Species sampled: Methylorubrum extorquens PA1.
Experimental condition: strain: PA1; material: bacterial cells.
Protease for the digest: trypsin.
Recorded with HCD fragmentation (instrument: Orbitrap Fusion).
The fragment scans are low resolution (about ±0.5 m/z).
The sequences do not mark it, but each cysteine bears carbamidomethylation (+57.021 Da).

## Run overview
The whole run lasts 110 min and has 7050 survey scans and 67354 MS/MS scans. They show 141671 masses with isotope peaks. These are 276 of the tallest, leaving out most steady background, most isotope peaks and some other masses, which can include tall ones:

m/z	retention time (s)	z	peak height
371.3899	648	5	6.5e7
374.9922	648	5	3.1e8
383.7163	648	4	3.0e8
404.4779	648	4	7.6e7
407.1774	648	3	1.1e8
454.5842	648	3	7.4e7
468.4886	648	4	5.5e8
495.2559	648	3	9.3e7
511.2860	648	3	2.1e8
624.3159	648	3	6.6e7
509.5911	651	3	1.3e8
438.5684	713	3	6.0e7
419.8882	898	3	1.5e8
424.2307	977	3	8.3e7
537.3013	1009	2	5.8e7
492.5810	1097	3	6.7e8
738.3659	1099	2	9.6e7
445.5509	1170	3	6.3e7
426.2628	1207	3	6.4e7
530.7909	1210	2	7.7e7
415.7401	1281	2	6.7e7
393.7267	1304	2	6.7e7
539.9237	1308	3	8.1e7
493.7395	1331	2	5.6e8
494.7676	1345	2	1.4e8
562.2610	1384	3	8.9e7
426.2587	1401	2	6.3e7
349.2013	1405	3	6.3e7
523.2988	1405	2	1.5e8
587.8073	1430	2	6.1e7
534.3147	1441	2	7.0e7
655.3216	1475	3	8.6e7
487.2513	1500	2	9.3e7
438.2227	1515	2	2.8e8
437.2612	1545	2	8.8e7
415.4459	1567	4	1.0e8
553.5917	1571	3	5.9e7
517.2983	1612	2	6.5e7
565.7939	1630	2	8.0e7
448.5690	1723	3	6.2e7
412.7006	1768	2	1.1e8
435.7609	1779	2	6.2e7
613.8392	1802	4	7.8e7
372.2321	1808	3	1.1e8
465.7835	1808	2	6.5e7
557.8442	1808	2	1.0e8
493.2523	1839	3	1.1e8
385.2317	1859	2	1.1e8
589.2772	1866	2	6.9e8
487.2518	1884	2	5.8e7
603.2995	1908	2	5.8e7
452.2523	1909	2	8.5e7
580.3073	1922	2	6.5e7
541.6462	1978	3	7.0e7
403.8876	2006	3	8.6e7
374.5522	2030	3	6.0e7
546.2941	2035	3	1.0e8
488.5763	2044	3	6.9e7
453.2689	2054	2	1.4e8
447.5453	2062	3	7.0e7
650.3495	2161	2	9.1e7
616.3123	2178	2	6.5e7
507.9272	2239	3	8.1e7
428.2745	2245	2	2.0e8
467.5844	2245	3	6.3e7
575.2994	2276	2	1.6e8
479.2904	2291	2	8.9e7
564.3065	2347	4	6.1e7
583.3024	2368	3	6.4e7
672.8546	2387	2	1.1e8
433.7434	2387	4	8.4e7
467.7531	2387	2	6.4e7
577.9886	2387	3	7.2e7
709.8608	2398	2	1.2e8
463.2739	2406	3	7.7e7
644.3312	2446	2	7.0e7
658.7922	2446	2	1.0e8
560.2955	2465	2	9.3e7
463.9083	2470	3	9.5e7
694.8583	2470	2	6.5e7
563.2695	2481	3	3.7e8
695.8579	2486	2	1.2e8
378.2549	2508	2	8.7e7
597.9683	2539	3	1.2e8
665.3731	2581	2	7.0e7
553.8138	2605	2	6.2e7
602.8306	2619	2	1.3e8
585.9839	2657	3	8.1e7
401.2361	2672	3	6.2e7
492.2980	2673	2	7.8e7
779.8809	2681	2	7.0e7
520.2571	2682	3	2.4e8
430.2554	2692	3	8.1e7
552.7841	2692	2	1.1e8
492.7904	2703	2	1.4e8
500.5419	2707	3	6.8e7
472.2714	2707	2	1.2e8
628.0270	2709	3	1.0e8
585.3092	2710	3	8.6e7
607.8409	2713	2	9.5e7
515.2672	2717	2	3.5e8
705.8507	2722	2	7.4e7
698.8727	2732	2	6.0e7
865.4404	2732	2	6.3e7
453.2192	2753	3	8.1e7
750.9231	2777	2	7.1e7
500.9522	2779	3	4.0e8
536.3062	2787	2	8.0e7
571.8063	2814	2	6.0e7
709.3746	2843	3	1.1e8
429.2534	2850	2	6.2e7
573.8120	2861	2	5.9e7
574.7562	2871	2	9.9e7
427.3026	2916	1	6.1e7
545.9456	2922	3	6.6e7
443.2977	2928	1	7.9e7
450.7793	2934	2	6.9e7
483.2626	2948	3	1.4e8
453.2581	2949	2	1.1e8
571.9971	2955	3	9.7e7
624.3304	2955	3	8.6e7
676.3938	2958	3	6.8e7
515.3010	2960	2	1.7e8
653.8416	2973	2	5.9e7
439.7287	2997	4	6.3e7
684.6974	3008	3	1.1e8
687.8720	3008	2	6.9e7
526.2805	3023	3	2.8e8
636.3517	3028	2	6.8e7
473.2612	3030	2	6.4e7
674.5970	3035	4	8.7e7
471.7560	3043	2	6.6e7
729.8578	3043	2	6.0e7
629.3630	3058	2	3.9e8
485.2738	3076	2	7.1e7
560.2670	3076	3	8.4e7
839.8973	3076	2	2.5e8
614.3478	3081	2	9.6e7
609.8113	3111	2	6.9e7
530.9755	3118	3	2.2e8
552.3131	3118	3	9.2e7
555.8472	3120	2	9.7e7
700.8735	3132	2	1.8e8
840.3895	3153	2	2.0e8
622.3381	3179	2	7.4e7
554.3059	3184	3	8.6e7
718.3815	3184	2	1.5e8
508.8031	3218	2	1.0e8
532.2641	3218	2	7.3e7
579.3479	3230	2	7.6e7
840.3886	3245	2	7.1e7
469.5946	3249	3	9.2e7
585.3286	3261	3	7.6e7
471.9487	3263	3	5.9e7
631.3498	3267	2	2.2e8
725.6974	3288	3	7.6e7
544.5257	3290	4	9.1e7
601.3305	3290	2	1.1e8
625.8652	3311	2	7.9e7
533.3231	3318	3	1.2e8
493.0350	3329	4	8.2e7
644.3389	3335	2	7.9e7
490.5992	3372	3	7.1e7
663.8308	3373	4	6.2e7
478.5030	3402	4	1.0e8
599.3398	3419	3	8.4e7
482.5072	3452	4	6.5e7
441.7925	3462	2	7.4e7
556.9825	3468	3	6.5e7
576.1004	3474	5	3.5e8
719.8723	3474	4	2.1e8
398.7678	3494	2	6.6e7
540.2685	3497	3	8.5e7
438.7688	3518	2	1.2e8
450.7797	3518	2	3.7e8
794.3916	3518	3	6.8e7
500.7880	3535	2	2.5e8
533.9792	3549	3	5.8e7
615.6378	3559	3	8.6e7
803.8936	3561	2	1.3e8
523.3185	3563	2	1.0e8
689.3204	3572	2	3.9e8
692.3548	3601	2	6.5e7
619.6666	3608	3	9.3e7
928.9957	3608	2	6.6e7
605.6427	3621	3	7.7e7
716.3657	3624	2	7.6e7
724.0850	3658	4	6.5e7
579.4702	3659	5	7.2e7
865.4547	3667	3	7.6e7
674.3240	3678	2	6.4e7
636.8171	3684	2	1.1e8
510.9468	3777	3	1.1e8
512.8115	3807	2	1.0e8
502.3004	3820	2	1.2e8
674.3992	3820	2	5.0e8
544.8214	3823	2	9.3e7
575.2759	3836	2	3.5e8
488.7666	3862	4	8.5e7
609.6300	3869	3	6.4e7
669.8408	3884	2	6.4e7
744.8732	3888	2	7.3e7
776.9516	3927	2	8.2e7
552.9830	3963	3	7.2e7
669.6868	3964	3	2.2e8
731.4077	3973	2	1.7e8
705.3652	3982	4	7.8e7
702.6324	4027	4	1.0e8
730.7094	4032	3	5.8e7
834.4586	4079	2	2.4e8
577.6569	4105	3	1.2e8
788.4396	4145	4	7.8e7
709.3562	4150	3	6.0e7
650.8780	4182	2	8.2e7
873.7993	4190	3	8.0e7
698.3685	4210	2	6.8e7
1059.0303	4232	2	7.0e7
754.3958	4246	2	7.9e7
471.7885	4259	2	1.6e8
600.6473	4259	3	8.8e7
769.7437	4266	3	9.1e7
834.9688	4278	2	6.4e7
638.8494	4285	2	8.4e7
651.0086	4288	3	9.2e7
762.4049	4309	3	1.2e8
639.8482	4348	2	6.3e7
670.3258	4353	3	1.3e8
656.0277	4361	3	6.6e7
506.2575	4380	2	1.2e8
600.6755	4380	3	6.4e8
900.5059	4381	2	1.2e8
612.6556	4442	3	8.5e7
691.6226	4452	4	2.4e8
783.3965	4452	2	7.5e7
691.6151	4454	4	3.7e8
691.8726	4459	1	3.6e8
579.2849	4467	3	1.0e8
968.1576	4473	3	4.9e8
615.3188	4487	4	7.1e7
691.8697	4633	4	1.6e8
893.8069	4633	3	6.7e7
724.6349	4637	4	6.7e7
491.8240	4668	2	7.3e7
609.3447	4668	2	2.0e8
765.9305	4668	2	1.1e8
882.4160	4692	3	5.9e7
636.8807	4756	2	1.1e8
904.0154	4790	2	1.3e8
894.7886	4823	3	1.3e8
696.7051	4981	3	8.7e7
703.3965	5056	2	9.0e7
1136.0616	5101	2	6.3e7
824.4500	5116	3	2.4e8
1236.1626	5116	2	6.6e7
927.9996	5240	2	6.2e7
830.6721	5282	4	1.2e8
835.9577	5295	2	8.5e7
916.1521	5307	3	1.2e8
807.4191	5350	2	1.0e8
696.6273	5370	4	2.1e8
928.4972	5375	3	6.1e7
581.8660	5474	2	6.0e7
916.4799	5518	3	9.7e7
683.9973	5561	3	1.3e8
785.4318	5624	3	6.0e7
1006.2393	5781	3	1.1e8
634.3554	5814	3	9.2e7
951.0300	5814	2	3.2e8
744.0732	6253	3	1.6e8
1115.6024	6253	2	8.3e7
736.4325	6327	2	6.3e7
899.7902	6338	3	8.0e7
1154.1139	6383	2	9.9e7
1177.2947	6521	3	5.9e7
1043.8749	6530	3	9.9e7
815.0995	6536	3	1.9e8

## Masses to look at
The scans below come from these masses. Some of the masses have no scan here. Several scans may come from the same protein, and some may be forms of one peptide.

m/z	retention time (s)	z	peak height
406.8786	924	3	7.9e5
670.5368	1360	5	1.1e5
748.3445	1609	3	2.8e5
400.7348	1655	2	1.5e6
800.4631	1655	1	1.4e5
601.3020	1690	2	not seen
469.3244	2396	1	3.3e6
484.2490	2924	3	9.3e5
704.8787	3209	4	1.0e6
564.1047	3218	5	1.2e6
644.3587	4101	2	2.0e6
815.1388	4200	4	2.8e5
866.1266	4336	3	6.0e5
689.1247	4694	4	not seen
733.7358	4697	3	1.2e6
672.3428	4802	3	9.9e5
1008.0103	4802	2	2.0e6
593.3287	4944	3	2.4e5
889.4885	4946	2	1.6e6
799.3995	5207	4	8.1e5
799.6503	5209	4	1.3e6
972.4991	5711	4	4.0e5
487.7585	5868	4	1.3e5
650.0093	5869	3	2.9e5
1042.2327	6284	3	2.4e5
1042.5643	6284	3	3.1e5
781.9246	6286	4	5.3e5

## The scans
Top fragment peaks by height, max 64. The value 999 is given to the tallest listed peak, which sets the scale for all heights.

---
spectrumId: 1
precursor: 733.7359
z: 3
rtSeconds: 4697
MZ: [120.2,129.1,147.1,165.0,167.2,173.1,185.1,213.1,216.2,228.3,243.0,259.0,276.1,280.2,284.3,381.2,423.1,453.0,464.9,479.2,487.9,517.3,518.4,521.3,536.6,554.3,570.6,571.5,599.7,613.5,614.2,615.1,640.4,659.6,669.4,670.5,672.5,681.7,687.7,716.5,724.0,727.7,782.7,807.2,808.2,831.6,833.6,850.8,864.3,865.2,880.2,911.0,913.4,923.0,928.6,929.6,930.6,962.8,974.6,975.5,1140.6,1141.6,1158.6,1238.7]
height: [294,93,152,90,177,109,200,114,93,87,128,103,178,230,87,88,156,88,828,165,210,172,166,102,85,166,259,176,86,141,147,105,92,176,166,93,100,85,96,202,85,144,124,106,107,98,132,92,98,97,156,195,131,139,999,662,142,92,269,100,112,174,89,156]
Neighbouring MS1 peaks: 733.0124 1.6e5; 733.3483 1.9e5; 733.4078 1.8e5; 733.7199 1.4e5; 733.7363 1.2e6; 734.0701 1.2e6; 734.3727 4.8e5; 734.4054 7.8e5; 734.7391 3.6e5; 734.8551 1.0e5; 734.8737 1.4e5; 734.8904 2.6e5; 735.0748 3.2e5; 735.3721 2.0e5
Possible peptides: {"FQKIDVNEPSIPDTIEILK": "99%"}
Source protein: ATP-dependent Clp protease ATP-binding subunit ClpA (clpA, A0A1S1P5W2, Methylorubrum extorquens)
Assignments: imm F at 120.2 | y1-H2O at 129.1 | y1 at 147.1 | b2 at 276.1 | y8^2 at 464.9 | b8^2 at 487.9 | b4 at 517.3 | y9^2 at 521.3 | b9^2 at 536.6 | y11^2 at 613.5 | y6 at 716.5 | y7 at 831.6 | y8 at 928.6 | y8+i at 929.6 | y17^2 at 962.8 | b8 at 974.6 | b8+i at 975.5 | b10-H2O at 1140.6 | b10 at 1158.6

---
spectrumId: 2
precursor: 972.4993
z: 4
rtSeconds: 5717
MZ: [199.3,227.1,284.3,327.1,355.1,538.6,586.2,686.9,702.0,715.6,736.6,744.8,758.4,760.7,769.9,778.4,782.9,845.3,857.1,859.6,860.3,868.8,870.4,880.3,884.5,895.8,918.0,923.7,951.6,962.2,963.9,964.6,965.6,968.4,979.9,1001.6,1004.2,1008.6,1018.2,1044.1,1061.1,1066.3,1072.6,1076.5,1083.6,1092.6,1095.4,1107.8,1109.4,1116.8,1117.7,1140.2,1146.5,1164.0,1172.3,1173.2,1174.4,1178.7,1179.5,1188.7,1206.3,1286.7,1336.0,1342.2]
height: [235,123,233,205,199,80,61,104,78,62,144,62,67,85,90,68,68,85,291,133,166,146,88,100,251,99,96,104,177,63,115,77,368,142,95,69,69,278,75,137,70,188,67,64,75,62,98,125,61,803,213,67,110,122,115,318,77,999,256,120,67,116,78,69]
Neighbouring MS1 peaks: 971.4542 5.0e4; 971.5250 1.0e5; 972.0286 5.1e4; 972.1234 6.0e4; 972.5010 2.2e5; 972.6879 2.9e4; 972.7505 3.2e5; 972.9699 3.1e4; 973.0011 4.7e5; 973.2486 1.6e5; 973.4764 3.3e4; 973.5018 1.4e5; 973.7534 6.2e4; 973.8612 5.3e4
Possible peptides: {"LIGAPPGYVGFDQGGLLTDGIDQHPHCVLLLDEIEK": "90%"}
Source protein: ATP-dependent Clp protease ATP-binding subunit ClpA (clpA, A0A1S1P5W2, Methylorubrum extorquens)
Assignments: a2 at 199.3 | b2 or b5^2 at 227.1 | b3 at 284.3 | y19^3 at 744.8 | y7 at 859.6 | b9 at 868.8 | b18-H2O^2 at 870.4 | y15^2 at 923.7 | parent-H2O^4 at 968.4 | y17^2 at 1008.6 | y18^2 at 1066.3 | b11 at 1072.6 | y19-H2O^2 or y30-H2O^3 at 1107.8 | y19^2 at 1116.8 | y20^2 at 1173.2 | y32^3 at 1178.7 | y23^2 at 1286.7

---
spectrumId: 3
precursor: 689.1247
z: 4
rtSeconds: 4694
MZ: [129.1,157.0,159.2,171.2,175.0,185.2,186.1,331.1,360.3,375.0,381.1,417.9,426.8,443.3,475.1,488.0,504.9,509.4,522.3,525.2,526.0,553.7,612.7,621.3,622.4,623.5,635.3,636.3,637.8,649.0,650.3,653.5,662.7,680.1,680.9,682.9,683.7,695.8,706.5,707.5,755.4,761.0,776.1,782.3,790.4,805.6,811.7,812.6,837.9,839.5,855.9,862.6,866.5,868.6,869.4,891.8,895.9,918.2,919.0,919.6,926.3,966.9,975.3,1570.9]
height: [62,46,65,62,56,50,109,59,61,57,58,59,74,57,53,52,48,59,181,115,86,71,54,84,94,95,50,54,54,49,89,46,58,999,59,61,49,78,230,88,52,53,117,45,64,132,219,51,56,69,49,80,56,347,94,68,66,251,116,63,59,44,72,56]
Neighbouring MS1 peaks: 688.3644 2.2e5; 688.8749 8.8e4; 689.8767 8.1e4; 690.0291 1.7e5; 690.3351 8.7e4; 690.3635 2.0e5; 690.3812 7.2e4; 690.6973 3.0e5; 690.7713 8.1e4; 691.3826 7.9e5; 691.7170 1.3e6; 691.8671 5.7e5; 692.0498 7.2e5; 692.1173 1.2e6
Possible peptides: {"AVIHVQSSGREEVTGANVLVAIFAER with an M+1 precursor": "90%"}
Source protein: ATP-dependent Clp protease ATP-binding subunit ClpA (clpA, A0A1S1P5W2, Methylorubrum extorquens)
Assignments: b2 at 171.2 | y1 at 175.0 | y4 at 522.3 | y5 at 635.3 | b19^3 at 650.3 | y6 at 706.5 | y6+i at 707.5 | b15^2 at 776.1 | y7 at 805.6 | b16^2 at 811.7 | b9-NH3 at 862.6 | b17^2 at 868.6 | b18^2 at 918.2

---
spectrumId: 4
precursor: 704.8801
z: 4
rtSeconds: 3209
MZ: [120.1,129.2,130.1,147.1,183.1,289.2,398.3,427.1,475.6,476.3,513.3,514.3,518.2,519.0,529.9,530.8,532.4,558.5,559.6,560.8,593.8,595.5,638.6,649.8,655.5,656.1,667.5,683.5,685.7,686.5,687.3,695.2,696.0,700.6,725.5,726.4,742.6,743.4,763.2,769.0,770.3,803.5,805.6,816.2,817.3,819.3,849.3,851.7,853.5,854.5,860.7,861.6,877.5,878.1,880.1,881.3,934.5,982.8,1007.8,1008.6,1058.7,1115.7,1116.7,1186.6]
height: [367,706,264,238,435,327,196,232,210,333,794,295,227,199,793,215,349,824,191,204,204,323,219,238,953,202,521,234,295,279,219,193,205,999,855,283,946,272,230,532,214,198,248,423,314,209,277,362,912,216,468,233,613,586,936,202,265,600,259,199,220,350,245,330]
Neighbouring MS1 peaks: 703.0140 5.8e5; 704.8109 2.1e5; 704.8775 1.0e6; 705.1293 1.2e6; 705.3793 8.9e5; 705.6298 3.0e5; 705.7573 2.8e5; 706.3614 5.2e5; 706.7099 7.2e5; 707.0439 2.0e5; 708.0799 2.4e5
Possible peptides: {"AGLRDPDKPIGSYLFAGPTGVGKTEAAK": "99%"}
Source protein: ATP-dependent Clp protease ATP-binding subunit ClpA (clpA, A0A1S1P5W2, Methylorubrum extorquens)
Assignments: imm F at 120.1 | b2 at 129.2 | y1 at 147.1 | y3 at 289.2 | b4 at 398.3 | b5 at 513.3 | b5+i at 514.3 | y11^2 at 529.9 | b10^2 at 532.4 | y12^2 at 558.5 | y20^3 at 655.5 | y14^2 at 667.5 | parent-H2O^4 at 700.6 | b7 at 725.5 | b7+i at 726.4 | b14^2 at 742.6 | y23^3 at 769.0 | y8 at 803.5 | y16^2 at 805.6 | b15^2 at 816.2 | y17^2 at 849.3 | b16^2 at 851.7 | b8 at 853.5 | b8+i at 854.5 | y9 at 860.7 | y9+i at 861.6 | y18^2 at 877.5 | b17^2 at 880.1 | y19^2 at 934.5 | y20^2 at 982.8 | b20^2 at 1007.8 | y11 at 1058.7 | y12 at 1115.7 | y12+i at 1116.7 | y13 at 1186.6

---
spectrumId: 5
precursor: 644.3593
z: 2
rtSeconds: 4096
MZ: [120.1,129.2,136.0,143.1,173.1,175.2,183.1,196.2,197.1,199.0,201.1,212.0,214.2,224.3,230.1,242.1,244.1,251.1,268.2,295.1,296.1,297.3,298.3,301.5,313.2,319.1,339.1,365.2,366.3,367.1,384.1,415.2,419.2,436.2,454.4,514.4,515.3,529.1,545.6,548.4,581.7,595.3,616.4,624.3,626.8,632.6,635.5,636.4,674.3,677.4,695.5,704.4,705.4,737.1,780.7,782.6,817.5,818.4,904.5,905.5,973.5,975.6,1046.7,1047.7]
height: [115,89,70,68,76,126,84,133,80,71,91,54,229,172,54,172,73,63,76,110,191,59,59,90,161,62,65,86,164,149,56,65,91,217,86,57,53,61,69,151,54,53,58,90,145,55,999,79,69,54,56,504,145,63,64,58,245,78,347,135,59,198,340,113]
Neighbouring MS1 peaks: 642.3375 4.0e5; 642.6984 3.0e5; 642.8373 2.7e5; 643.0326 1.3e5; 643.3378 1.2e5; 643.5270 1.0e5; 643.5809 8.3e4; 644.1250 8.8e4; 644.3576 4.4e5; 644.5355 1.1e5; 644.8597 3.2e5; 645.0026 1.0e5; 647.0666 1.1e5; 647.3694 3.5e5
Possible peptides: {"QLAASLGVEMLR": "99%"}
Source protein: ATP-dependent Clp protease ATP-binding subunit ClpA (clpA, A0A1S1P5W2, Methylorubrum extorquens)
Assignments: y1 at 175.2 | a2 at 214.2 | b2-H2O at 224.3 | b2 at 242.1 | b3-H2O at 295.1 | b3-NH3 at 296.1 | b3 at 313.2 | b4-H2O at 366.3 | y3 at 419.2 | y4 at 548.4 | b7-NH3 at 624.3 | parent-H2O^2 at 635.5 | y6 at 704.4 | y6+i at 705.4 | y7 at 817.5 | y7+i at 818.4 | y8 at 904.5 | y8+i at 905.5 | y9 at 975.6 | y10 at 1046.7 | y10+i at 1047.7

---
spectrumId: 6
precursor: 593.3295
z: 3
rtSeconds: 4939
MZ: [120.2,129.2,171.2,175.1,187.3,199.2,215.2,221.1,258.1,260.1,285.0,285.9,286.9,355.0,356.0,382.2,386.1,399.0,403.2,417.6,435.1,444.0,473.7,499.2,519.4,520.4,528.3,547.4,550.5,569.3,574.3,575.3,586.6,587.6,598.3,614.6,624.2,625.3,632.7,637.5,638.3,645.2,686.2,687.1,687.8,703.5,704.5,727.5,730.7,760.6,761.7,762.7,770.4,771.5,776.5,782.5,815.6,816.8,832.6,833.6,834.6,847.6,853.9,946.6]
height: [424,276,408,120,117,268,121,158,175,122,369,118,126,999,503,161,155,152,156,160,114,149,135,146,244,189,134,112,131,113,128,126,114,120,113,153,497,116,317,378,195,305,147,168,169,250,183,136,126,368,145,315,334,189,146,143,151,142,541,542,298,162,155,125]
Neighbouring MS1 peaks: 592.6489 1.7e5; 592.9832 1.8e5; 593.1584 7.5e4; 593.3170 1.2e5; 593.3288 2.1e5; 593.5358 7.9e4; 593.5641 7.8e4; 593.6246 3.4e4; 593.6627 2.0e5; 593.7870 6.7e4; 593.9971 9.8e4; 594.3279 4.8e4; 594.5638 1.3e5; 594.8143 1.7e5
Possible peptides: {"VVYGQTNAIEALTSAIK": "99%"}
Source protein: ATP-dependent Clp protease ATP-binding subunit ClpA (clpA, A0A1S1P5W2, Methylorubrum extorquens)
Assignments: a2 at 171.2 | b2 at 199.2 | b8^2 at 417.6 | y9^2 or b9^2 at 473.7 | y5 at 519.4 | b5 at 547.4 | parent-H2O^3 at 587.6 | y6 at 632.7 | y7 at 703.5 | y8 at 832.6 | b8 at 833.6 | b8+i at 834.6 | b9 at 946.6

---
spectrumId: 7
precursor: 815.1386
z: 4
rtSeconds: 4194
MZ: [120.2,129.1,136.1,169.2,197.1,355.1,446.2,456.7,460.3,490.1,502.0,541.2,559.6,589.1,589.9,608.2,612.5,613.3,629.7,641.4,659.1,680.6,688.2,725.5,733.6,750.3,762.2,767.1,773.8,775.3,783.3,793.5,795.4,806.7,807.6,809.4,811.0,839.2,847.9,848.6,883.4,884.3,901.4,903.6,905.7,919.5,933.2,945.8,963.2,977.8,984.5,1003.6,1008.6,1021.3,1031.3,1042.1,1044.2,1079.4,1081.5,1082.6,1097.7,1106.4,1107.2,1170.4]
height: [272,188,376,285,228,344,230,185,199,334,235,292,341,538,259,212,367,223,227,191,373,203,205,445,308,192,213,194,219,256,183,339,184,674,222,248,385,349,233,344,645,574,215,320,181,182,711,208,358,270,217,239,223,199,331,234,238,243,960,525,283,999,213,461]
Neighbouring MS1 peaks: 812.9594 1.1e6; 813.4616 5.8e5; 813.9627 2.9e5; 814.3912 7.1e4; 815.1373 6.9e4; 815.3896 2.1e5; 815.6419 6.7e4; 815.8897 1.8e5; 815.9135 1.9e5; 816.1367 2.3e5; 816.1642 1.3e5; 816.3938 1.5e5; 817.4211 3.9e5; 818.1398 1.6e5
Possible peptides: {"ESHAAYFLQEQDMTRYDAVNYISHGIAK": "90%"}
Source protein: ATP-dependent Clp protease ATP-binding subunit ClpA (clpA, A0A1S1P5W2, Methylorubrum extorquens)
Assignments: imm F at 120.2 | y1-H2O at 129.1 | imm Y at 136.1 | b8^2 at 460.3 | y9^2 at 502.0 | b10^2 at 589.1 | y6 at 612.5 | b6-H2O at 641.4 | y7 at 725.5 | parent-H2O^4 at 811.0 | b8-H2O at 901.4 | b8 at 919.5 | y17^2 at 977.8 | b18^2 at 1079.4 | y19^2 at 1106.4 | y20^2 at 1170.4

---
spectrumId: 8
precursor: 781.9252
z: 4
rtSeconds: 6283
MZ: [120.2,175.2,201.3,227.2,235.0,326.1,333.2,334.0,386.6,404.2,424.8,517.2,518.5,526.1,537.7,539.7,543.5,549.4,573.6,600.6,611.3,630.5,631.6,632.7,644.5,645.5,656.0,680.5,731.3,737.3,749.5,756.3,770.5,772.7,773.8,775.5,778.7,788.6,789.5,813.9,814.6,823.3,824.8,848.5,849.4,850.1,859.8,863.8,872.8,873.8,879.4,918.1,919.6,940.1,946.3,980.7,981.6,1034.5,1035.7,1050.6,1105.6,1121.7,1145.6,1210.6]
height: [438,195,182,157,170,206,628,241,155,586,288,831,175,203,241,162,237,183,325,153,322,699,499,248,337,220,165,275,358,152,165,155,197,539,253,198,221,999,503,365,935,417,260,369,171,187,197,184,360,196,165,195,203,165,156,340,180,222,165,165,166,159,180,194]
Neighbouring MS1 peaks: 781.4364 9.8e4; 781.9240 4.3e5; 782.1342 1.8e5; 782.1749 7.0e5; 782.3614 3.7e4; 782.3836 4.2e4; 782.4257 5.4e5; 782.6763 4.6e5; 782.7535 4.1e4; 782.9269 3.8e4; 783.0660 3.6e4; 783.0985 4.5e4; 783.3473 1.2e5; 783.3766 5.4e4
Possible peptides: {"KIIQHEVPEVLADATVFSLDMGTLLAGTR": "99%"}
Source protein: ATP-dependent Clp protease ATP-binding subunit ClpA (clpA, A0A1S1P5W2, Methylorubrum extorquens)
Assignments: imm F at 120.2 | y1 at 175.2 | y3 at 333.2 | y4 at 404.2 | b7^2 at 424.8 | y5 at 517.2 | b9^2 at 537.7 | y6 at 630.5 | y7 at 731.3 | b6 at 749.5 | y8-H2O at 770.5 | b14^2 at 772.7 | y8 at 788.6 | y8+i at 789.5 | b15-H2O^2 at 813.9 | b15^2 at 823.3 | b7 at 848.5 | b7+i at 849.4 | b16^2 at 872.8 | y9 at 919.6 | b17^2 at 946.3 | b18-H2O^2 at 980.7 | y10 at 1034.5 | y10+i at 1035.7 | a10 at 1145.6

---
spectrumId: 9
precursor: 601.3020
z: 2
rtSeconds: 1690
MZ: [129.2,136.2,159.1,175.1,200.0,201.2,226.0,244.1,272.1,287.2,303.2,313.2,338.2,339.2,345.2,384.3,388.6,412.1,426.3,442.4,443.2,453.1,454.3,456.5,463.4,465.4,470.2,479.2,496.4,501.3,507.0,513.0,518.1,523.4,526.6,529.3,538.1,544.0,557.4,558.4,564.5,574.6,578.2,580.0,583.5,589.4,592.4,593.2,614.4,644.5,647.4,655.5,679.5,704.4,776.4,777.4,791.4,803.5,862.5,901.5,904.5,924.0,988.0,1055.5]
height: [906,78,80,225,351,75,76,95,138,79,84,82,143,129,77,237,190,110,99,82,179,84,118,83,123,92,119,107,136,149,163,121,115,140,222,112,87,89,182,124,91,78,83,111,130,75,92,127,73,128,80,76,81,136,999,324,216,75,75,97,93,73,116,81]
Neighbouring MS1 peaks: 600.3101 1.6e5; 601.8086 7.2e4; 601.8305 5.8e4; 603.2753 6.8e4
Possible peptides: {"[-17.0265]-QDAKPTAGFQR": "99%"}
Source protein: ATP-dependent Clp protease ATP-binding subunit ClpA (clpA, A0A1S1P5W2, Methylorubrum extorquens)
Assignments: y1 at 175.1 | y2 at 303.2 | y7^2 at 388.6 | b4 at 426.3 | y4 at 507.0 | b5 at 523.4 | y5 at 578.2 | parent-H2O^2 at 592.4 | y6 at 679.5 | y7 at 776.4 | y7+i at 777.4 | y8 at 904.5

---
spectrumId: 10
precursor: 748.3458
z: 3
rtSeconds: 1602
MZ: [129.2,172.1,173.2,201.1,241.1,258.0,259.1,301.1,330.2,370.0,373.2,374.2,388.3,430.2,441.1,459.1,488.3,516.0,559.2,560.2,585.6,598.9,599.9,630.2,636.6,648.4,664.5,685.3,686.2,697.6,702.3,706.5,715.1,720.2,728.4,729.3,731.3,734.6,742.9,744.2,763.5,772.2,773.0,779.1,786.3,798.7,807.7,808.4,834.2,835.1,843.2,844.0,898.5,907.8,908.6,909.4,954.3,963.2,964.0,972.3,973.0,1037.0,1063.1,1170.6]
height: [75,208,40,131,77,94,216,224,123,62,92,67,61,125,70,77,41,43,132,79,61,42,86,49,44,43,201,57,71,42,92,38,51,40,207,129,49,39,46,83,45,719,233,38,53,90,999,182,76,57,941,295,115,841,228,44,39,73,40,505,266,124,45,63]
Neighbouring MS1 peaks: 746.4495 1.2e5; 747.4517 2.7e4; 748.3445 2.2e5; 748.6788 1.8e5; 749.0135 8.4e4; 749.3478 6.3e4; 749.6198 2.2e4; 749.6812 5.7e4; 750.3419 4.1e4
Possible peptides: {"[+43.0058]-GAEEEAASERPGGEETEARPK": "85%", "anything else": "15%"}
Source protein: ATP-dependent Clp protease ATP-binding subunit ClpA (clpA, A0A1S1P5W2, Methylorubrum extorquens)
Assignments: y1-H2O at 129.2 | b2 at 172.1 | b3 at 301.1 | b4 at 430.2 | b5 at 559.2 | b6 at 630.2 | y13^2 at 728.4 | y14^2 or b15^2 at 772.2 | y15^2 at 807.7 | y16^2 at 843.2 | y17-H2O^2 at 898.5 | y17^2 at 907.8 | y18^2 at 972.3

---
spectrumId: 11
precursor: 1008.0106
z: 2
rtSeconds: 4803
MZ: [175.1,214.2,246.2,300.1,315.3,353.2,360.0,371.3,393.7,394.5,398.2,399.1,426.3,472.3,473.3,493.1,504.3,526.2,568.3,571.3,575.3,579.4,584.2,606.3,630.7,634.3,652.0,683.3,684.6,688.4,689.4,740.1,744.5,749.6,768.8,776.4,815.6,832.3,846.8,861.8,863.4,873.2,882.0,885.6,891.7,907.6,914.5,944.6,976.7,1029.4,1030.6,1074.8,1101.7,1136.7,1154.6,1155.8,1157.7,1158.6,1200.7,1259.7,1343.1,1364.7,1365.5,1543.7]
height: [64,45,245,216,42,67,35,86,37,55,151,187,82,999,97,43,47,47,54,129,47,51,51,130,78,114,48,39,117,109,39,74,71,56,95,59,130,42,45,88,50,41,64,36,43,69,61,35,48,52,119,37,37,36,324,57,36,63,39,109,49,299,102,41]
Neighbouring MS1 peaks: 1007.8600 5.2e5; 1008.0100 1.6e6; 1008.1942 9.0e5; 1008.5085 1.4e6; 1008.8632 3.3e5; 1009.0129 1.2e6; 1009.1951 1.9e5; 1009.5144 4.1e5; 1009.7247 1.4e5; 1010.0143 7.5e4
Possible peptides: {"AIDVIDETGASQMLVPEAR": "99%"}
Source protein: ATP-dependent Clp protease ATP-binding subunit ClpA (clpA, A0A1S1P5W2, Methylorubrum extorquens)
Assignments: y1 at 175.1 | y2 at 246.2 | b3 at 300.1 | a4 at 371.3 | b4 at 399.1 | y4 at 472.3 | y4+i at 473.3 | y5 at 571.3 | y6 at 684.6 | y7 at 815.6 | b9 at 914.5 | y9 at 1030.6 | y10 at 1101.7 | y11 at 1158.6 | b12 at 1200.7 | y12 at 1259.7 | b15 at 1543.7

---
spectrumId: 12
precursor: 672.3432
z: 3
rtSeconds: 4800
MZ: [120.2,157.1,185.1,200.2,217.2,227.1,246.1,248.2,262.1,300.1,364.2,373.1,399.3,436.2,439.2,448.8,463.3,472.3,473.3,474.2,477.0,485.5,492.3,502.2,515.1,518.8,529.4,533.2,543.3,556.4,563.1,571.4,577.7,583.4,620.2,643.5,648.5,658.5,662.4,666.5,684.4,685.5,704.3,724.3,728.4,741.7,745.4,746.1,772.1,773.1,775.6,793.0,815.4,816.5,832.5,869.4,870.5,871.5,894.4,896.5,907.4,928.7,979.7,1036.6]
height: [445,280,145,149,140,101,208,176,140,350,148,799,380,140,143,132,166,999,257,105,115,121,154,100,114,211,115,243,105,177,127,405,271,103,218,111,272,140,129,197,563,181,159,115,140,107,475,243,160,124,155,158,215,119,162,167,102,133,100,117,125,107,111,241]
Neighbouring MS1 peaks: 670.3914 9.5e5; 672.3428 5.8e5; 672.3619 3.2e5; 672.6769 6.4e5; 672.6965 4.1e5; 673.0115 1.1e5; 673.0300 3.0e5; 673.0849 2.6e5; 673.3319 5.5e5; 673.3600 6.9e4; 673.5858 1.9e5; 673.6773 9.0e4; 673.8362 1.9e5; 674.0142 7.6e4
Same neutral mass as scan 11, in a different charge state and at about the same time. The peaks in common include that scan's b3, b4, y2, y4, y5, y6 and y7.
Possible peptides: {"AIDVIDETGASQMLVPEAR": "90%"}
Source protein: ATP-dependent Clp protease ATP-binding subunit ClpA (clpA, A0A1S1P5W2, Methylorubrum extorquens)
Assignments: a2 or y1-H2O at 157.1 | b2 at 185.1 | y2 at 246.1 | b3 at 300.1 | b4 at 399.3 | y4 at 472.3 | y4+i at 473.3 | y5 at 571.4 | y6 at 684.4 | y6+i at 685.5 | y7 at 815.4 | y7+i at 816.5

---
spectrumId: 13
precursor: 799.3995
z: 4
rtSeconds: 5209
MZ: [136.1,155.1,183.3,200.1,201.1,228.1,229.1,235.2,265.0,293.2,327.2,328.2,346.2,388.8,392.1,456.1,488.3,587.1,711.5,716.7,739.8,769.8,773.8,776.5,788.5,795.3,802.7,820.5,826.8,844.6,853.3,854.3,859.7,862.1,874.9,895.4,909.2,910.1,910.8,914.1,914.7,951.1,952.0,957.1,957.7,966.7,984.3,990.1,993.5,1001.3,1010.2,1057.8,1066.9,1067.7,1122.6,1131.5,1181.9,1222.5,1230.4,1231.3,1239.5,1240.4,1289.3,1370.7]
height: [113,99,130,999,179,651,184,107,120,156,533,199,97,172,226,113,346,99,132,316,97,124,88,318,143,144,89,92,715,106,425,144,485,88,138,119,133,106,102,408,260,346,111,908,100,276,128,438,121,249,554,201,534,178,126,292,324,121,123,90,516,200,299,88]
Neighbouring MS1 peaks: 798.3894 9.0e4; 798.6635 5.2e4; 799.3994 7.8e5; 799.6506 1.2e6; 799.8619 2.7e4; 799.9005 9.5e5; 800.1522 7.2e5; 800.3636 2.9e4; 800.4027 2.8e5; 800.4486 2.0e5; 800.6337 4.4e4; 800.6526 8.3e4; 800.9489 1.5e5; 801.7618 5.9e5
Possible peptides: {"NLVEYVDTELSNLTGDGRQDAKPTAGFQR": "99%"}
Source protein: ATP-dependent Clp protease ATP-binding subunit ClpA (clpA, A0A1S1P5W2, Methylorubrum extorquens)
Assignments: imm Y at 136.1 | a2 at 200.1 | b2 at 228.1 | b3 at 327.2 | y7^2 at 388.8 | b4 at 456.1 | y9^2 at 488.3 | y20^3 at 711.5 | y13^2 at 716.7 | y14^2 at 773.8 | y7 at 776.5 | y15^2 at 802.7 | y23^3 at 826.8 | y16^2 at 853.3 | y24^3 at 859.7 | y25^3 at 914.1 | y26^3 at 957.1 | y18^2 at 966.7 | y27^3 at 990.1 | y19^2 at 1010.2 | y20-H2O^2 at 1057.8 | y20^2 at 1066.9 | y21^2 at 1131.5 | y22^2 at 1181.9 | y23^2 at 1239.5

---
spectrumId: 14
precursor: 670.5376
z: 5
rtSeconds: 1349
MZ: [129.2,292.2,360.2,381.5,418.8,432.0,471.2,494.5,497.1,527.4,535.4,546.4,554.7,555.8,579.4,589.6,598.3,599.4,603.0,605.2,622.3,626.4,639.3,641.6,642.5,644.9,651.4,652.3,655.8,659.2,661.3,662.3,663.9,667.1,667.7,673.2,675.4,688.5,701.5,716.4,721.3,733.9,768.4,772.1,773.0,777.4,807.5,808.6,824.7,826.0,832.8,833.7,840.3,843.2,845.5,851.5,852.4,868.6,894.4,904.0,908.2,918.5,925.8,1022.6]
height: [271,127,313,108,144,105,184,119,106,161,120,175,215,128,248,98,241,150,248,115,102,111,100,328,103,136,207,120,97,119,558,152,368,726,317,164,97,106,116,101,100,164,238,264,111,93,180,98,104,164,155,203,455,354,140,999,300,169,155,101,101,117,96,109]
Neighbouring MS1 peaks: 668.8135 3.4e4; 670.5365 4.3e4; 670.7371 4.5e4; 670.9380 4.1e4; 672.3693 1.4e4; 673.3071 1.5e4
Possible peptides: {"RPGASEAKPVRGAEEEAASERPGGEETEARPK": "90%"}
Source protein: ATP-dependent Clp protease ATP-binding subunit ClpA (clpA, A0A1S1P5W2, Methylorubrum extorquens)
Assignments: y4 at 471.2 | b6 at 598.3 | b13^2 at 639.3 | b7-H2O at 651.4 | y12^2 at 663.9 | parent-H2O^5 at 667.1 | y6 at 701.5 | b15^2 at 768.4 | y14^2 at 772.1 | y15^2 at 807.5 | b16^2 at 832.8 | y16^2 at 843.2 | y24^3 at 851.5 | b17^2 at 868.6 | b9 or y25^3 at 894.4 | b18^2 at 904.0

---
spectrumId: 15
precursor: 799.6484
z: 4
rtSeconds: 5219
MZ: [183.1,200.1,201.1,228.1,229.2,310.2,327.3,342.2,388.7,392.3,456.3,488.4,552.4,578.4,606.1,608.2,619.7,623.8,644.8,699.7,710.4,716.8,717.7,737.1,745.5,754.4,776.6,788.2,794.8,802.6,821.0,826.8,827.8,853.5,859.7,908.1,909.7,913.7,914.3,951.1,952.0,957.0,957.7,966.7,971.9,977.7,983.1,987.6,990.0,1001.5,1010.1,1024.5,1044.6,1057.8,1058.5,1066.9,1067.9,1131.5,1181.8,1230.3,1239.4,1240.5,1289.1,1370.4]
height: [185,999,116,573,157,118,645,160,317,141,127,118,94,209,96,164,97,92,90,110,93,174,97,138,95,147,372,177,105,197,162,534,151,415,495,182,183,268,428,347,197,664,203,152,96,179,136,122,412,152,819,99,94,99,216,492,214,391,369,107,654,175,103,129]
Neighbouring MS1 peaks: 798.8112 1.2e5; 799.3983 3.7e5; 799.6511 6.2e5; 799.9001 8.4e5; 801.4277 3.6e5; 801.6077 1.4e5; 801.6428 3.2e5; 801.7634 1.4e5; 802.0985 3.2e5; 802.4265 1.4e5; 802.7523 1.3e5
Compared with scan 13, the neutral mass is about 1.00 Da heavier. Shared peaks include that scan's y7^2, y9^2, y16^2, y20^2, y21^2, y23^2, y23^3 and y25^3.
Possible peptides: {"NLVEYVDTELSNLTGDGRQ[+0.9840]DAKPTAGFQR": "50%", "NLVEYVDTELSNLTGDGRQDAKPTAGFQR with an M+1 precursor": "35%"}
Source protein: ATP-dependent Clp protease ATP-binding subunit ClpA (clpA, A0A1S1P5W2, Methylorubrum extorquens)
Assignments for the leading candidate: a2 at 200.1 | b2 at 228.1 | b3-NH3 or b5^2 at 310.2 | b3 at 327.3 | y7^2 at 388.7 | b4 at 456.3 | y9^2 at 488.4 | y5 at 578.4 | y7 at 776.6 | y23^3 at 826.8 | y16^2 at 853.5 | y25^3 at 914.3 | b19-H2O^2 at 1044.6 | y20^2 at 1066.9 | y21^2 at 1131.5 | y23^2 at 1239.4 | y24^2 at 1289.1

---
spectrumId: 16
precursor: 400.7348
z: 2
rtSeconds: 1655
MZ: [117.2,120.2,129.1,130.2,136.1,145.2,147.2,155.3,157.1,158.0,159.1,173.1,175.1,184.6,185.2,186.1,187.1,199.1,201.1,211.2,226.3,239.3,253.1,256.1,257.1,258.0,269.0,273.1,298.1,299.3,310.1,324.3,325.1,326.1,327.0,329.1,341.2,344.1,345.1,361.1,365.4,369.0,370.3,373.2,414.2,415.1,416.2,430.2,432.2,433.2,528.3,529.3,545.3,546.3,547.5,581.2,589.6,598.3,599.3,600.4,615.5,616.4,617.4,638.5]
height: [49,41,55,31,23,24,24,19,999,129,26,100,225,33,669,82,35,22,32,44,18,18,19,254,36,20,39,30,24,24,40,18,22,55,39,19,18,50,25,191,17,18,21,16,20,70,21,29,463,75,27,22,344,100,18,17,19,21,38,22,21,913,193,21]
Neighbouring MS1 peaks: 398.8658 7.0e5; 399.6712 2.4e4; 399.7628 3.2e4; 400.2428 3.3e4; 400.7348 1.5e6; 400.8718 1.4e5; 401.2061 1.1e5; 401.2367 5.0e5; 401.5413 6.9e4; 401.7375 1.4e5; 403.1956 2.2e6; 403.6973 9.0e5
Possible peptides: {"ALALAGER": "99%"}
Source protein: ATP-dependent Clp protease ATP-binding subunit ClpA (clpA, A0A1S1P5W2, Methylorubrum extorquens)
Assignments: a2 at 157.1 | y1 at 175.1 | b2 at 185.2 | b3 at 256.1 | y3-NH3 at 344.1 | y3 at 361.1 | y4-H2O at 414.2 | y4-NH3 at 415.1 | y4-NH3+i at 416.2 | y4 at 432.2 | y4+i at 433.2 | y5 at 545.3 | y5+i at 546.3 | y6-NH3 at 599.3 | y6 at 616.4 | y6+i at 617.4

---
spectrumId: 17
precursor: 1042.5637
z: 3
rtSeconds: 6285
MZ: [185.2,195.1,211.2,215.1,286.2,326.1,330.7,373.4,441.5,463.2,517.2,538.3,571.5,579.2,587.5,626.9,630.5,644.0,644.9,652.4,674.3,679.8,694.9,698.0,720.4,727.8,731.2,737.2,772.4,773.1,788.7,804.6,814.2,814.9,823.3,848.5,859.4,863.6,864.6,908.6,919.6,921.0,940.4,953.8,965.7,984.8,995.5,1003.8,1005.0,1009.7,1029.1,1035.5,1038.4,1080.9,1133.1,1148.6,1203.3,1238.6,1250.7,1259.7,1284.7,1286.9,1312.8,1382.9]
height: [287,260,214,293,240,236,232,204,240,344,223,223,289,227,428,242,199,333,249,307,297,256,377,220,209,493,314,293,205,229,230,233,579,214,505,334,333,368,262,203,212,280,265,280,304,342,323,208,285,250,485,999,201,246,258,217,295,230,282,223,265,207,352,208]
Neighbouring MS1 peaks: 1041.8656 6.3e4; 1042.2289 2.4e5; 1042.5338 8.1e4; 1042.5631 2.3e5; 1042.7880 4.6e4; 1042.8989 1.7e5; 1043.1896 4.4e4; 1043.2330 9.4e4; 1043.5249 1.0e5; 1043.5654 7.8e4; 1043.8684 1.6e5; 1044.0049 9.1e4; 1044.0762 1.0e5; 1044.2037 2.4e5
Possible peptides: {"KIIQHEVPEVLADATVFSLDMGTLLAGTR with an M+1 precursor": "90%"}
Source protein: ATP-dependent Clp protease ATP-binding subunit ClpA (clpA, A0A1S1P5W2, Methylorubrum extorquens)
Assignments: y5 at 517.2 | b10^2 at 587.5 | y6 at 630.5 | b11^2 at 644.0 | b19^3 at 698.0 | y7 at 731.2 | b13^2 at 737.2 | b14^2 at 772.4 | y8 at 788.7 | b15-H2O^2 at 814.2 | b15^2 at 823.3 | b7 at 848.5 | b16-H2O^2 at 863.6 | y9 at 919.6 | b11 at 1286.9

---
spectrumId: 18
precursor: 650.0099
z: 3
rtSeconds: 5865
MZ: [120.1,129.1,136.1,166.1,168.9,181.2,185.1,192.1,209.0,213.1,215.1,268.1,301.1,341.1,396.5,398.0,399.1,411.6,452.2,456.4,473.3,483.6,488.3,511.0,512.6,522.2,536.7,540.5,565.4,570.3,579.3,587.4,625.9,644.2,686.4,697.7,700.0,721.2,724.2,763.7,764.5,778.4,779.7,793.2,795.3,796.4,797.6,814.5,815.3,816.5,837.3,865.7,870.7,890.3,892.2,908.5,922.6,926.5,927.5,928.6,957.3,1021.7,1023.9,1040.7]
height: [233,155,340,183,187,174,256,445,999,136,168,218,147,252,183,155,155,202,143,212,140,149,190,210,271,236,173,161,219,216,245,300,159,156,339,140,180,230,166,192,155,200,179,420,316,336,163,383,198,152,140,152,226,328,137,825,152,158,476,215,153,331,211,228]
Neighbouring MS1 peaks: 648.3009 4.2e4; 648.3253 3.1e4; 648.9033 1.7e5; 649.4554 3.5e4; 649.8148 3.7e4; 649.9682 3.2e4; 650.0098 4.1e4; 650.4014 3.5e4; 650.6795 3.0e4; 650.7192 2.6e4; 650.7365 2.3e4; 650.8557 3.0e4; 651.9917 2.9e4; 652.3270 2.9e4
Possible peptides: {"AHPDLFNILLQVMDHGK": "99%"}
Source protein: ATP-dependent Clp protease ATP-binding subunit ClpA (clpA, A0A1S1P5W2, Methylorubrum extorquens)
Assignments: imm F at 120.1 | y1-H2O at 129.1 | a2 at 181.2 | b2 at 209.0 | y3 at 341.1 | y4 at 456.4 | y5-NH3 at 570.3 | y5 at 587.4 | parent-H2O^3 at 644.2 | y6 at 686.4 | b7-NH3 at 778.4 | b7 at 795.3 | y7 at 814.5 | y7+i at 815.3 | y15^2 at 870.7 | b8 at 908.5 | y8 at 927.5 | y8+i at 928.6 | b9 at 1021.7 | y9 at 1040.7

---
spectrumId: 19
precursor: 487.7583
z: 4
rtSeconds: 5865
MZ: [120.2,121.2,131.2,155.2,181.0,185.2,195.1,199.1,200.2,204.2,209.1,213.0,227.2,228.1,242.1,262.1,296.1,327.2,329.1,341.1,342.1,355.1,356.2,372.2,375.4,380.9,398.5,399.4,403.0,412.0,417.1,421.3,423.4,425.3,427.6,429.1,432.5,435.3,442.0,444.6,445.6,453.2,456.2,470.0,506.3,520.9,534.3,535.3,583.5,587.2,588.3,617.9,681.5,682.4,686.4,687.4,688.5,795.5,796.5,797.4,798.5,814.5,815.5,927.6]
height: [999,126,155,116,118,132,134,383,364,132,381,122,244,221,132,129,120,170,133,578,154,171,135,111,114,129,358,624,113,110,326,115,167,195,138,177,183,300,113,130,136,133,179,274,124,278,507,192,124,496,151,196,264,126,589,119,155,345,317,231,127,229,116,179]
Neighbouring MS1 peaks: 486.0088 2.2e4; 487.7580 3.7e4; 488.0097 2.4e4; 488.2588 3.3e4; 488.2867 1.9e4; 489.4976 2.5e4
Same neutral mass as scan 18, in a different charge state and at about the same time. The peaks in common include scan 18's b2, b7, y3, y4, y5, y6, y7 and y8.
Possible peptides: {"AHPDLFNILLQVMDHGK": "99%"}
Source protein: ATP-dependent Clp protease ATP-binding subunit ClpA (clpA, A0A1S1P5W2, Methylorubrum extorquens)
Assignments: imm F at 120.2 | y2 at 204.2 | b2 at 209.1 | y3 at 341.1 | b7^2 at 398.5 | b4 at 421.3 | y4 at 456.2 | y9^2 at 520.9 | b5 at 534.3 | b5+i at 535.3 | y5 at 587.2 | y5+i at 588.3 | b6 or b12^2 at 681.5 | y6 at 686.4 | y6+i at 687.4 | b7 at 795.5 | y7 at 814.5 | y7+i at 815.5 | y8 at 927.6

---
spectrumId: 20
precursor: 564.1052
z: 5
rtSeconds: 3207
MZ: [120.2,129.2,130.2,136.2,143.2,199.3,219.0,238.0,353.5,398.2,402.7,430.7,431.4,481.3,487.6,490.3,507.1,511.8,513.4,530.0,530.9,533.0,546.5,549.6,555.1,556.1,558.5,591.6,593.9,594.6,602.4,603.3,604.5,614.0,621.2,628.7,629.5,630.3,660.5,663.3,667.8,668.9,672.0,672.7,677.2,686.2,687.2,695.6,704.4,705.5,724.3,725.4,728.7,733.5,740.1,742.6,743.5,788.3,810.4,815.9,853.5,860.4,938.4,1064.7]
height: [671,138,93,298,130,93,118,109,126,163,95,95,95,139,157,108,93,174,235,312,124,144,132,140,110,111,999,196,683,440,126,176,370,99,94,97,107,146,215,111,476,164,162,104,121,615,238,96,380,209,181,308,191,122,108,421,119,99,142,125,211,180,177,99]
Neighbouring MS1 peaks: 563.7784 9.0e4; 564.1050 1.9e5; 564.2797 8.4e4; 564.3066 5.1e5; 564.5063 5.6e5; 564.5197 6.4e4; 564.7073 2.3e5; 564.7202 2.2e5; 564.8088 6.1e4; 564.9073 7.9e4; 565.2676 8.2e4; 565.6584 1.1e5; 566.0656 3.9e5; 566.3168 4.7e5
The same neutral mass as scan 4, in a different charge state and at about the same time. Recurring here: scan 4's b5, b7, b8, b14^2, b15^2, y11^2, y12^2 and y14^2.
Possible peptides: {"AGLRDPDKPIGSYLFAGPTGVGKTEAAK": "99%"}
Source protein: ATP-dependent Clp protease ATP-binding subunit ClpA (clpA, A0A1S1P5W2, Methylorubrum extorquens)
Assignments: imm F at 120.2 | b2 or y1-H2O at 129.2 | imm Y at 136.2 | b4 at 398.2 | y10^2 at 481.3 | b5 at 513.4 | y11^2 at 530.0 | y12^2 at 558.5 | y13^2 at 593.9 | b12^2 at 604.5 | y6-NH3 at 630.3 | y14^2 at 667.8 | b13^2 at 686.2 | y7 at 704.4 | y7+i at 705.5 | y15^2 or b22^3 at 724.3 | b7 at 725.4 | b14-H2O^2 at 733.5 | b14^2 at 742.6 | b15^2 at 815.9 | b8 at 853.5

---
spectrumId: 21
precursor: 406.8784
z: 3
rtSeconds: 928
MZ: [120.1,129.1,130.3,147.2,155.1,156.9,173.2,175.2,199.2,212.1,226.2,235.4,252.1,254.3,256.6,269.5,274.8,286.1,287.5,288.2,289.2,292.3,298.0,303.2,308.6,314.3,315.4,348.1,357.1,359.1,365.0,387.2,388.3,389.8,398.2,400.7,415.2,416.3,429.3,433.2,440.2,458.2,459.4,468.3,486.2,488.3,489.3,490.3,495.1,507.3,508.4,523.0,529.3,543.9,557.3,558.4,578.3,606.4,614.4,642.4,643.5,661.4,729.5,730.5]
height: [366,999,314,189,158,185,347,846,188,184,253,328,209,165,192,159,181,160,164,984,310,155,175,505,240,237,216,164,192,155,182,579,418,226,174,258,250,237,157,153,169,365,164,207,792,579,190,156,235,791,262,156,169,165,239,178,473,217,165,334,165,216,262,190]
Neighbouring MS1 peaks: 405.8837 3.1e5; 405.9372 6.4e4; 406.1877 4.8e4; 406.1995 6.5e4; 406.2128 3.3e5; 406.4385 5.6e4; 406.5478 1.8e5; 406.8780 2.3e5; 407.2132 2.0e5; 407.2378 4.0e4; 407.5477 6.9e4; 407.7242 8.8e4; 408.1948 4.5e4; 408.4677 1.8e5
Against scan 9, this peptide measures about 17.02 Da heavier. The peaks in common include that scan's y1, y2, y4 and y5.
Possible peptides: {"QDAKPTAGFQR": "99%"}
Source protein: ATP-dependent Clp protease ATP-binding subunit ClpA (clpA, A0A1S1P5W2, Methylorubrum extorquens)
Assignments: imm F at 120.1 | y1 at 175.2 | y2 at 303.2 | y9^2 at 488.3 | y4 at 507.3 | y4+i at 508.4 | b10^2 at 523.0 | y5 at 578.3

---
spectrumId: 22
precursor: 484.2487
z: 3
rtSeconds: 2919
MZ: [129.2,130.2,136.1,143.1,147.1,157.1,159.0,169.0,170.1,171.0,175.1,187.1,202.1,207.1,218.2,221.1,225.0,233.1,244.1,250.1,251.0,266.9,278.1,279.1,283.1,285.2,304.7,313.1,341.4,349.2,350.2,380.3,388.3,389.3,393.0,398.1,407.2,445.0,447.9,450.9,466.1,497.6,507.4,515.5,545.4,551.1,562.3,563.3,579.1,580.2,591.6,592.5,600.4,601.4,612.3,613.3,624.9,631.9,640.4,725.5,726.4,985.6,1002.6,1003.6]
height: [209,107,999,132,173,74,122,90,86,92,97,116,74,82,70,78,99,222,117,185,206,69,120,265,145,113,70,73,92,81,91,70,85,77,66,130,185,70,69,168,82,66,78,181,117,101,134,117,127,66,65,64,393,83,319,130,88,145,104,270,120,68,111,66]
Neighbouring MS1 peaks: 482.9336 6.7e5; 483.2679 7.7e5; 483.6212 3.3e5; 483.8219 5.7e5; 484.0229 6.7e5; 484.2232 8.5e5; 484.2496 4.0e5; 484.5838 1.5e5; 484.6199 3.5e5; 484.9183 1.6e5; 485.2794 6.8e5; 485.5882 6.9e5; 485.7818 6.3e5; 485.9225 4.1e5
Possible peptides: {"YDAVNYISHGIAK": "99%"}
Source protein: ATP-dependent Clp protease ATP-binding subunit ClpA (clpA, A0A1S1P5W2, Methylorubrum extorquens)
Assignments: imm Y at 136.1 | y1 at 147.1 | y2 at 218.2 | a2 at 251.0 | b2 at 279.1 | b3 at 350.2 | y4 at 388.3 | y8^2 at 445.0 | y6 at 612.3 | y6+i at 613.3 | y7 at 725.5 | y9-NH3 at 985.6 | y9 at 1002.6 | y9+i at 1003.6

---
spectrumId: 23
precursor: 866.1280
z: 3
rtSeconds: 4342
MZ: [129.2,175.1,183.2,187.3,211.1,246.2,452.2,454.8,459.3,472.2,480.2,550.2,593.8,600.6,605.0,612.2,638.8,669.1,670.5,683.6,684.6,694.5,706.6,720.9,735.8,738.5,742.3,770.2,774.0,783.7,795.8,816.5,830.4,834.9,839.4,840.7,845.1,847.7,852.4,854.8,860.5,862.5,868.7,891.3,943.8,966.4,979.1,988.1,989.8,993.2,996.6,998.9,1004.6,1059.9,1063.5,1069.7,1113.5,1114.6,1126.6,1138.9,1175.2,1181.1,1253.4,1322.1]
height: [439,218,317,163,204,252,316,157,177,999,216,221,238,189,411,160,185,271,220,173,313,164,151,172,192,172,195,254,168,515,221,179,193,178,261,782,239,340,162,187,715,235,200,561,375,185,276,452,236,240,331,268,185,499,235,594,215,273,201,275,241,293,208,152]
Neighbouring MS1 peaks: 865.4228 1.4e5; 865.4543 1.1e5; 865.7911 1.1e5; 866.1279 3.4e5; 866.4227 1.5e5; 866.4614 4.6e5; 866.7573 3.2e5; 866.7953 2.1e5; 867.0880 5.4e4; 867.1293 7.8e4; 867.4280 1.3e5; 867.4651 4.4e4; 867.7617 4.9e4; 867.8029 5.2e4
Compared with scan 12, the neutral mass is about 581.35 Da heavier. The peaks in common include scan 12's y2, y4 and y6.
Possible peptides: {"KLPDKAIDVIDETGASQMLVPEAR": "90%"}
Source protein: ATP-dependent Clp protease ATP-binding subunit ClpA (clpA, A0A1S1P5W2, Methylorubrum extorquens)
Assignments: y1 at 175.1 | y2 at 246.2 | y4 at 472.2 | b11^2 at 605.0 | y6 at 684.6 | b15^2 at 783.7 | parent-H2O^3 at 860.5 | b17^2 at 891.3 | y8 at 943.8 | b19-H2O^2 at 1004.6 | b20^2 or y20-H2O^2 at 1063.5

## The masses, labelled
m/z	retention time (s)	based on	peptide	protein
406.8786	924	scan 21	QDAKPTAGFQR	clpA
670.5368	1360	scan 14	RPGASEAKPVRGAEEEAASERPGGEETEARPK	clpA
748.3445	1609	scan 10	[+43.0058]-GAEEEAASERPGGEETEARPK	clpA
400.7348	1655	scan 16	ALALAGER	clpA
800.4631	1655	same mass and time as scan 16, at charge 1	ALALAGER	clpA
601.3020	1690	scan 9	[-17.0265]-QDAKPTAGFQR	clpA
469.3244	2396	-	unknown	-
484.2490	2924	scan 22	YDAVNYISHGIAK	clpA
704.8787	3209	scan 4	AGLRDPDKPIGSYLFAGPTGVGKTEAAK	clpA
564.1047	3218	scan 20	AGLRDPDKPIGSYLFAGPTGVGKTEAAK	clpA
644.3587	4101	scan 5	QLAASLGVEMLR	clpA
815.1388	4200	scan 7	ESHAAYFLQEQDMTRYDAVNYISHGIAK	clpA
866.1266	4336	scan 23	KLPDKAIDVIDETGASQMLVPEAR	clpA
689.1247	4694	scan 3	AVIHVQSSGREEVTGANVLVAIFAER with an M+1 precursor	clpA
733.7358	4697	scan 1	FQKIDVNEPSIPDTIEILK	clpA
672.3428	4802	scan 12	AIDVIDETGASQMLVPEAR	clpA
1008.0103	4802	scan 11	AIDVIDETGASQMLVPEAR	clpA
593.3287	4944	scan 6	VVYGQTNAIEALTSAIK	clpA
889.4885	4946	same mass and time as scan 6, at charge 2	VVYGQTNAIEALTSAIK	clpA
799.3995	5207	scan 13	NLVEYVDTELSNLTGDGRQDAKPTAGFQR	clpA
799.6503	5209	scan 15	NLVEYVDTELSNLTGDGRQ[+0.9840]DAKPTAGFQR (uncertain)	clpA
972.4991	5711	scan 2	LIGAPPGYVGFDQGGLLTDGIDQHPHCVLLLDEIEK	clpA
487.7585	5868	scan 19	AHPDLFNILLQVMDHGK	clpA
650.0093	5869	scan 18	AHPDLFNILLQVMDHGK	clpA
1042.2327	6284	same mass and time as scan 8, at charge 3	KIIQHEVPEVLADATVFSLDMGTLLAGTR	clpA
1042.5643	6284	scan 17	KIIQHEVPEVLADATVFSLDMGTLLAGTR with an M+1 precursor	clpA
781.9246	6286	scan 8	KIIQHEVPEVLADATVFSLDMGTLLAGTR	clpA

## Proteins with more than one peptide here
- Scans 1, 2, 3, 4, 5, 6, 7, 8, 9, 10, 11, 12, 13, 14, 15, 16, 17, 18, 19, 20, 21, 22 and 23: 17 peptides of ATP-dependent Clp protease ATP-binding subunit ClpA (clpA, A0A1S1P5W2, Methylorubrum extorquens). These scans cover residues 15-22, 59-87, 92-177, 244-272, 355-373, 407-430, 473-489, 493-532 and 547-599 of its 827 residues.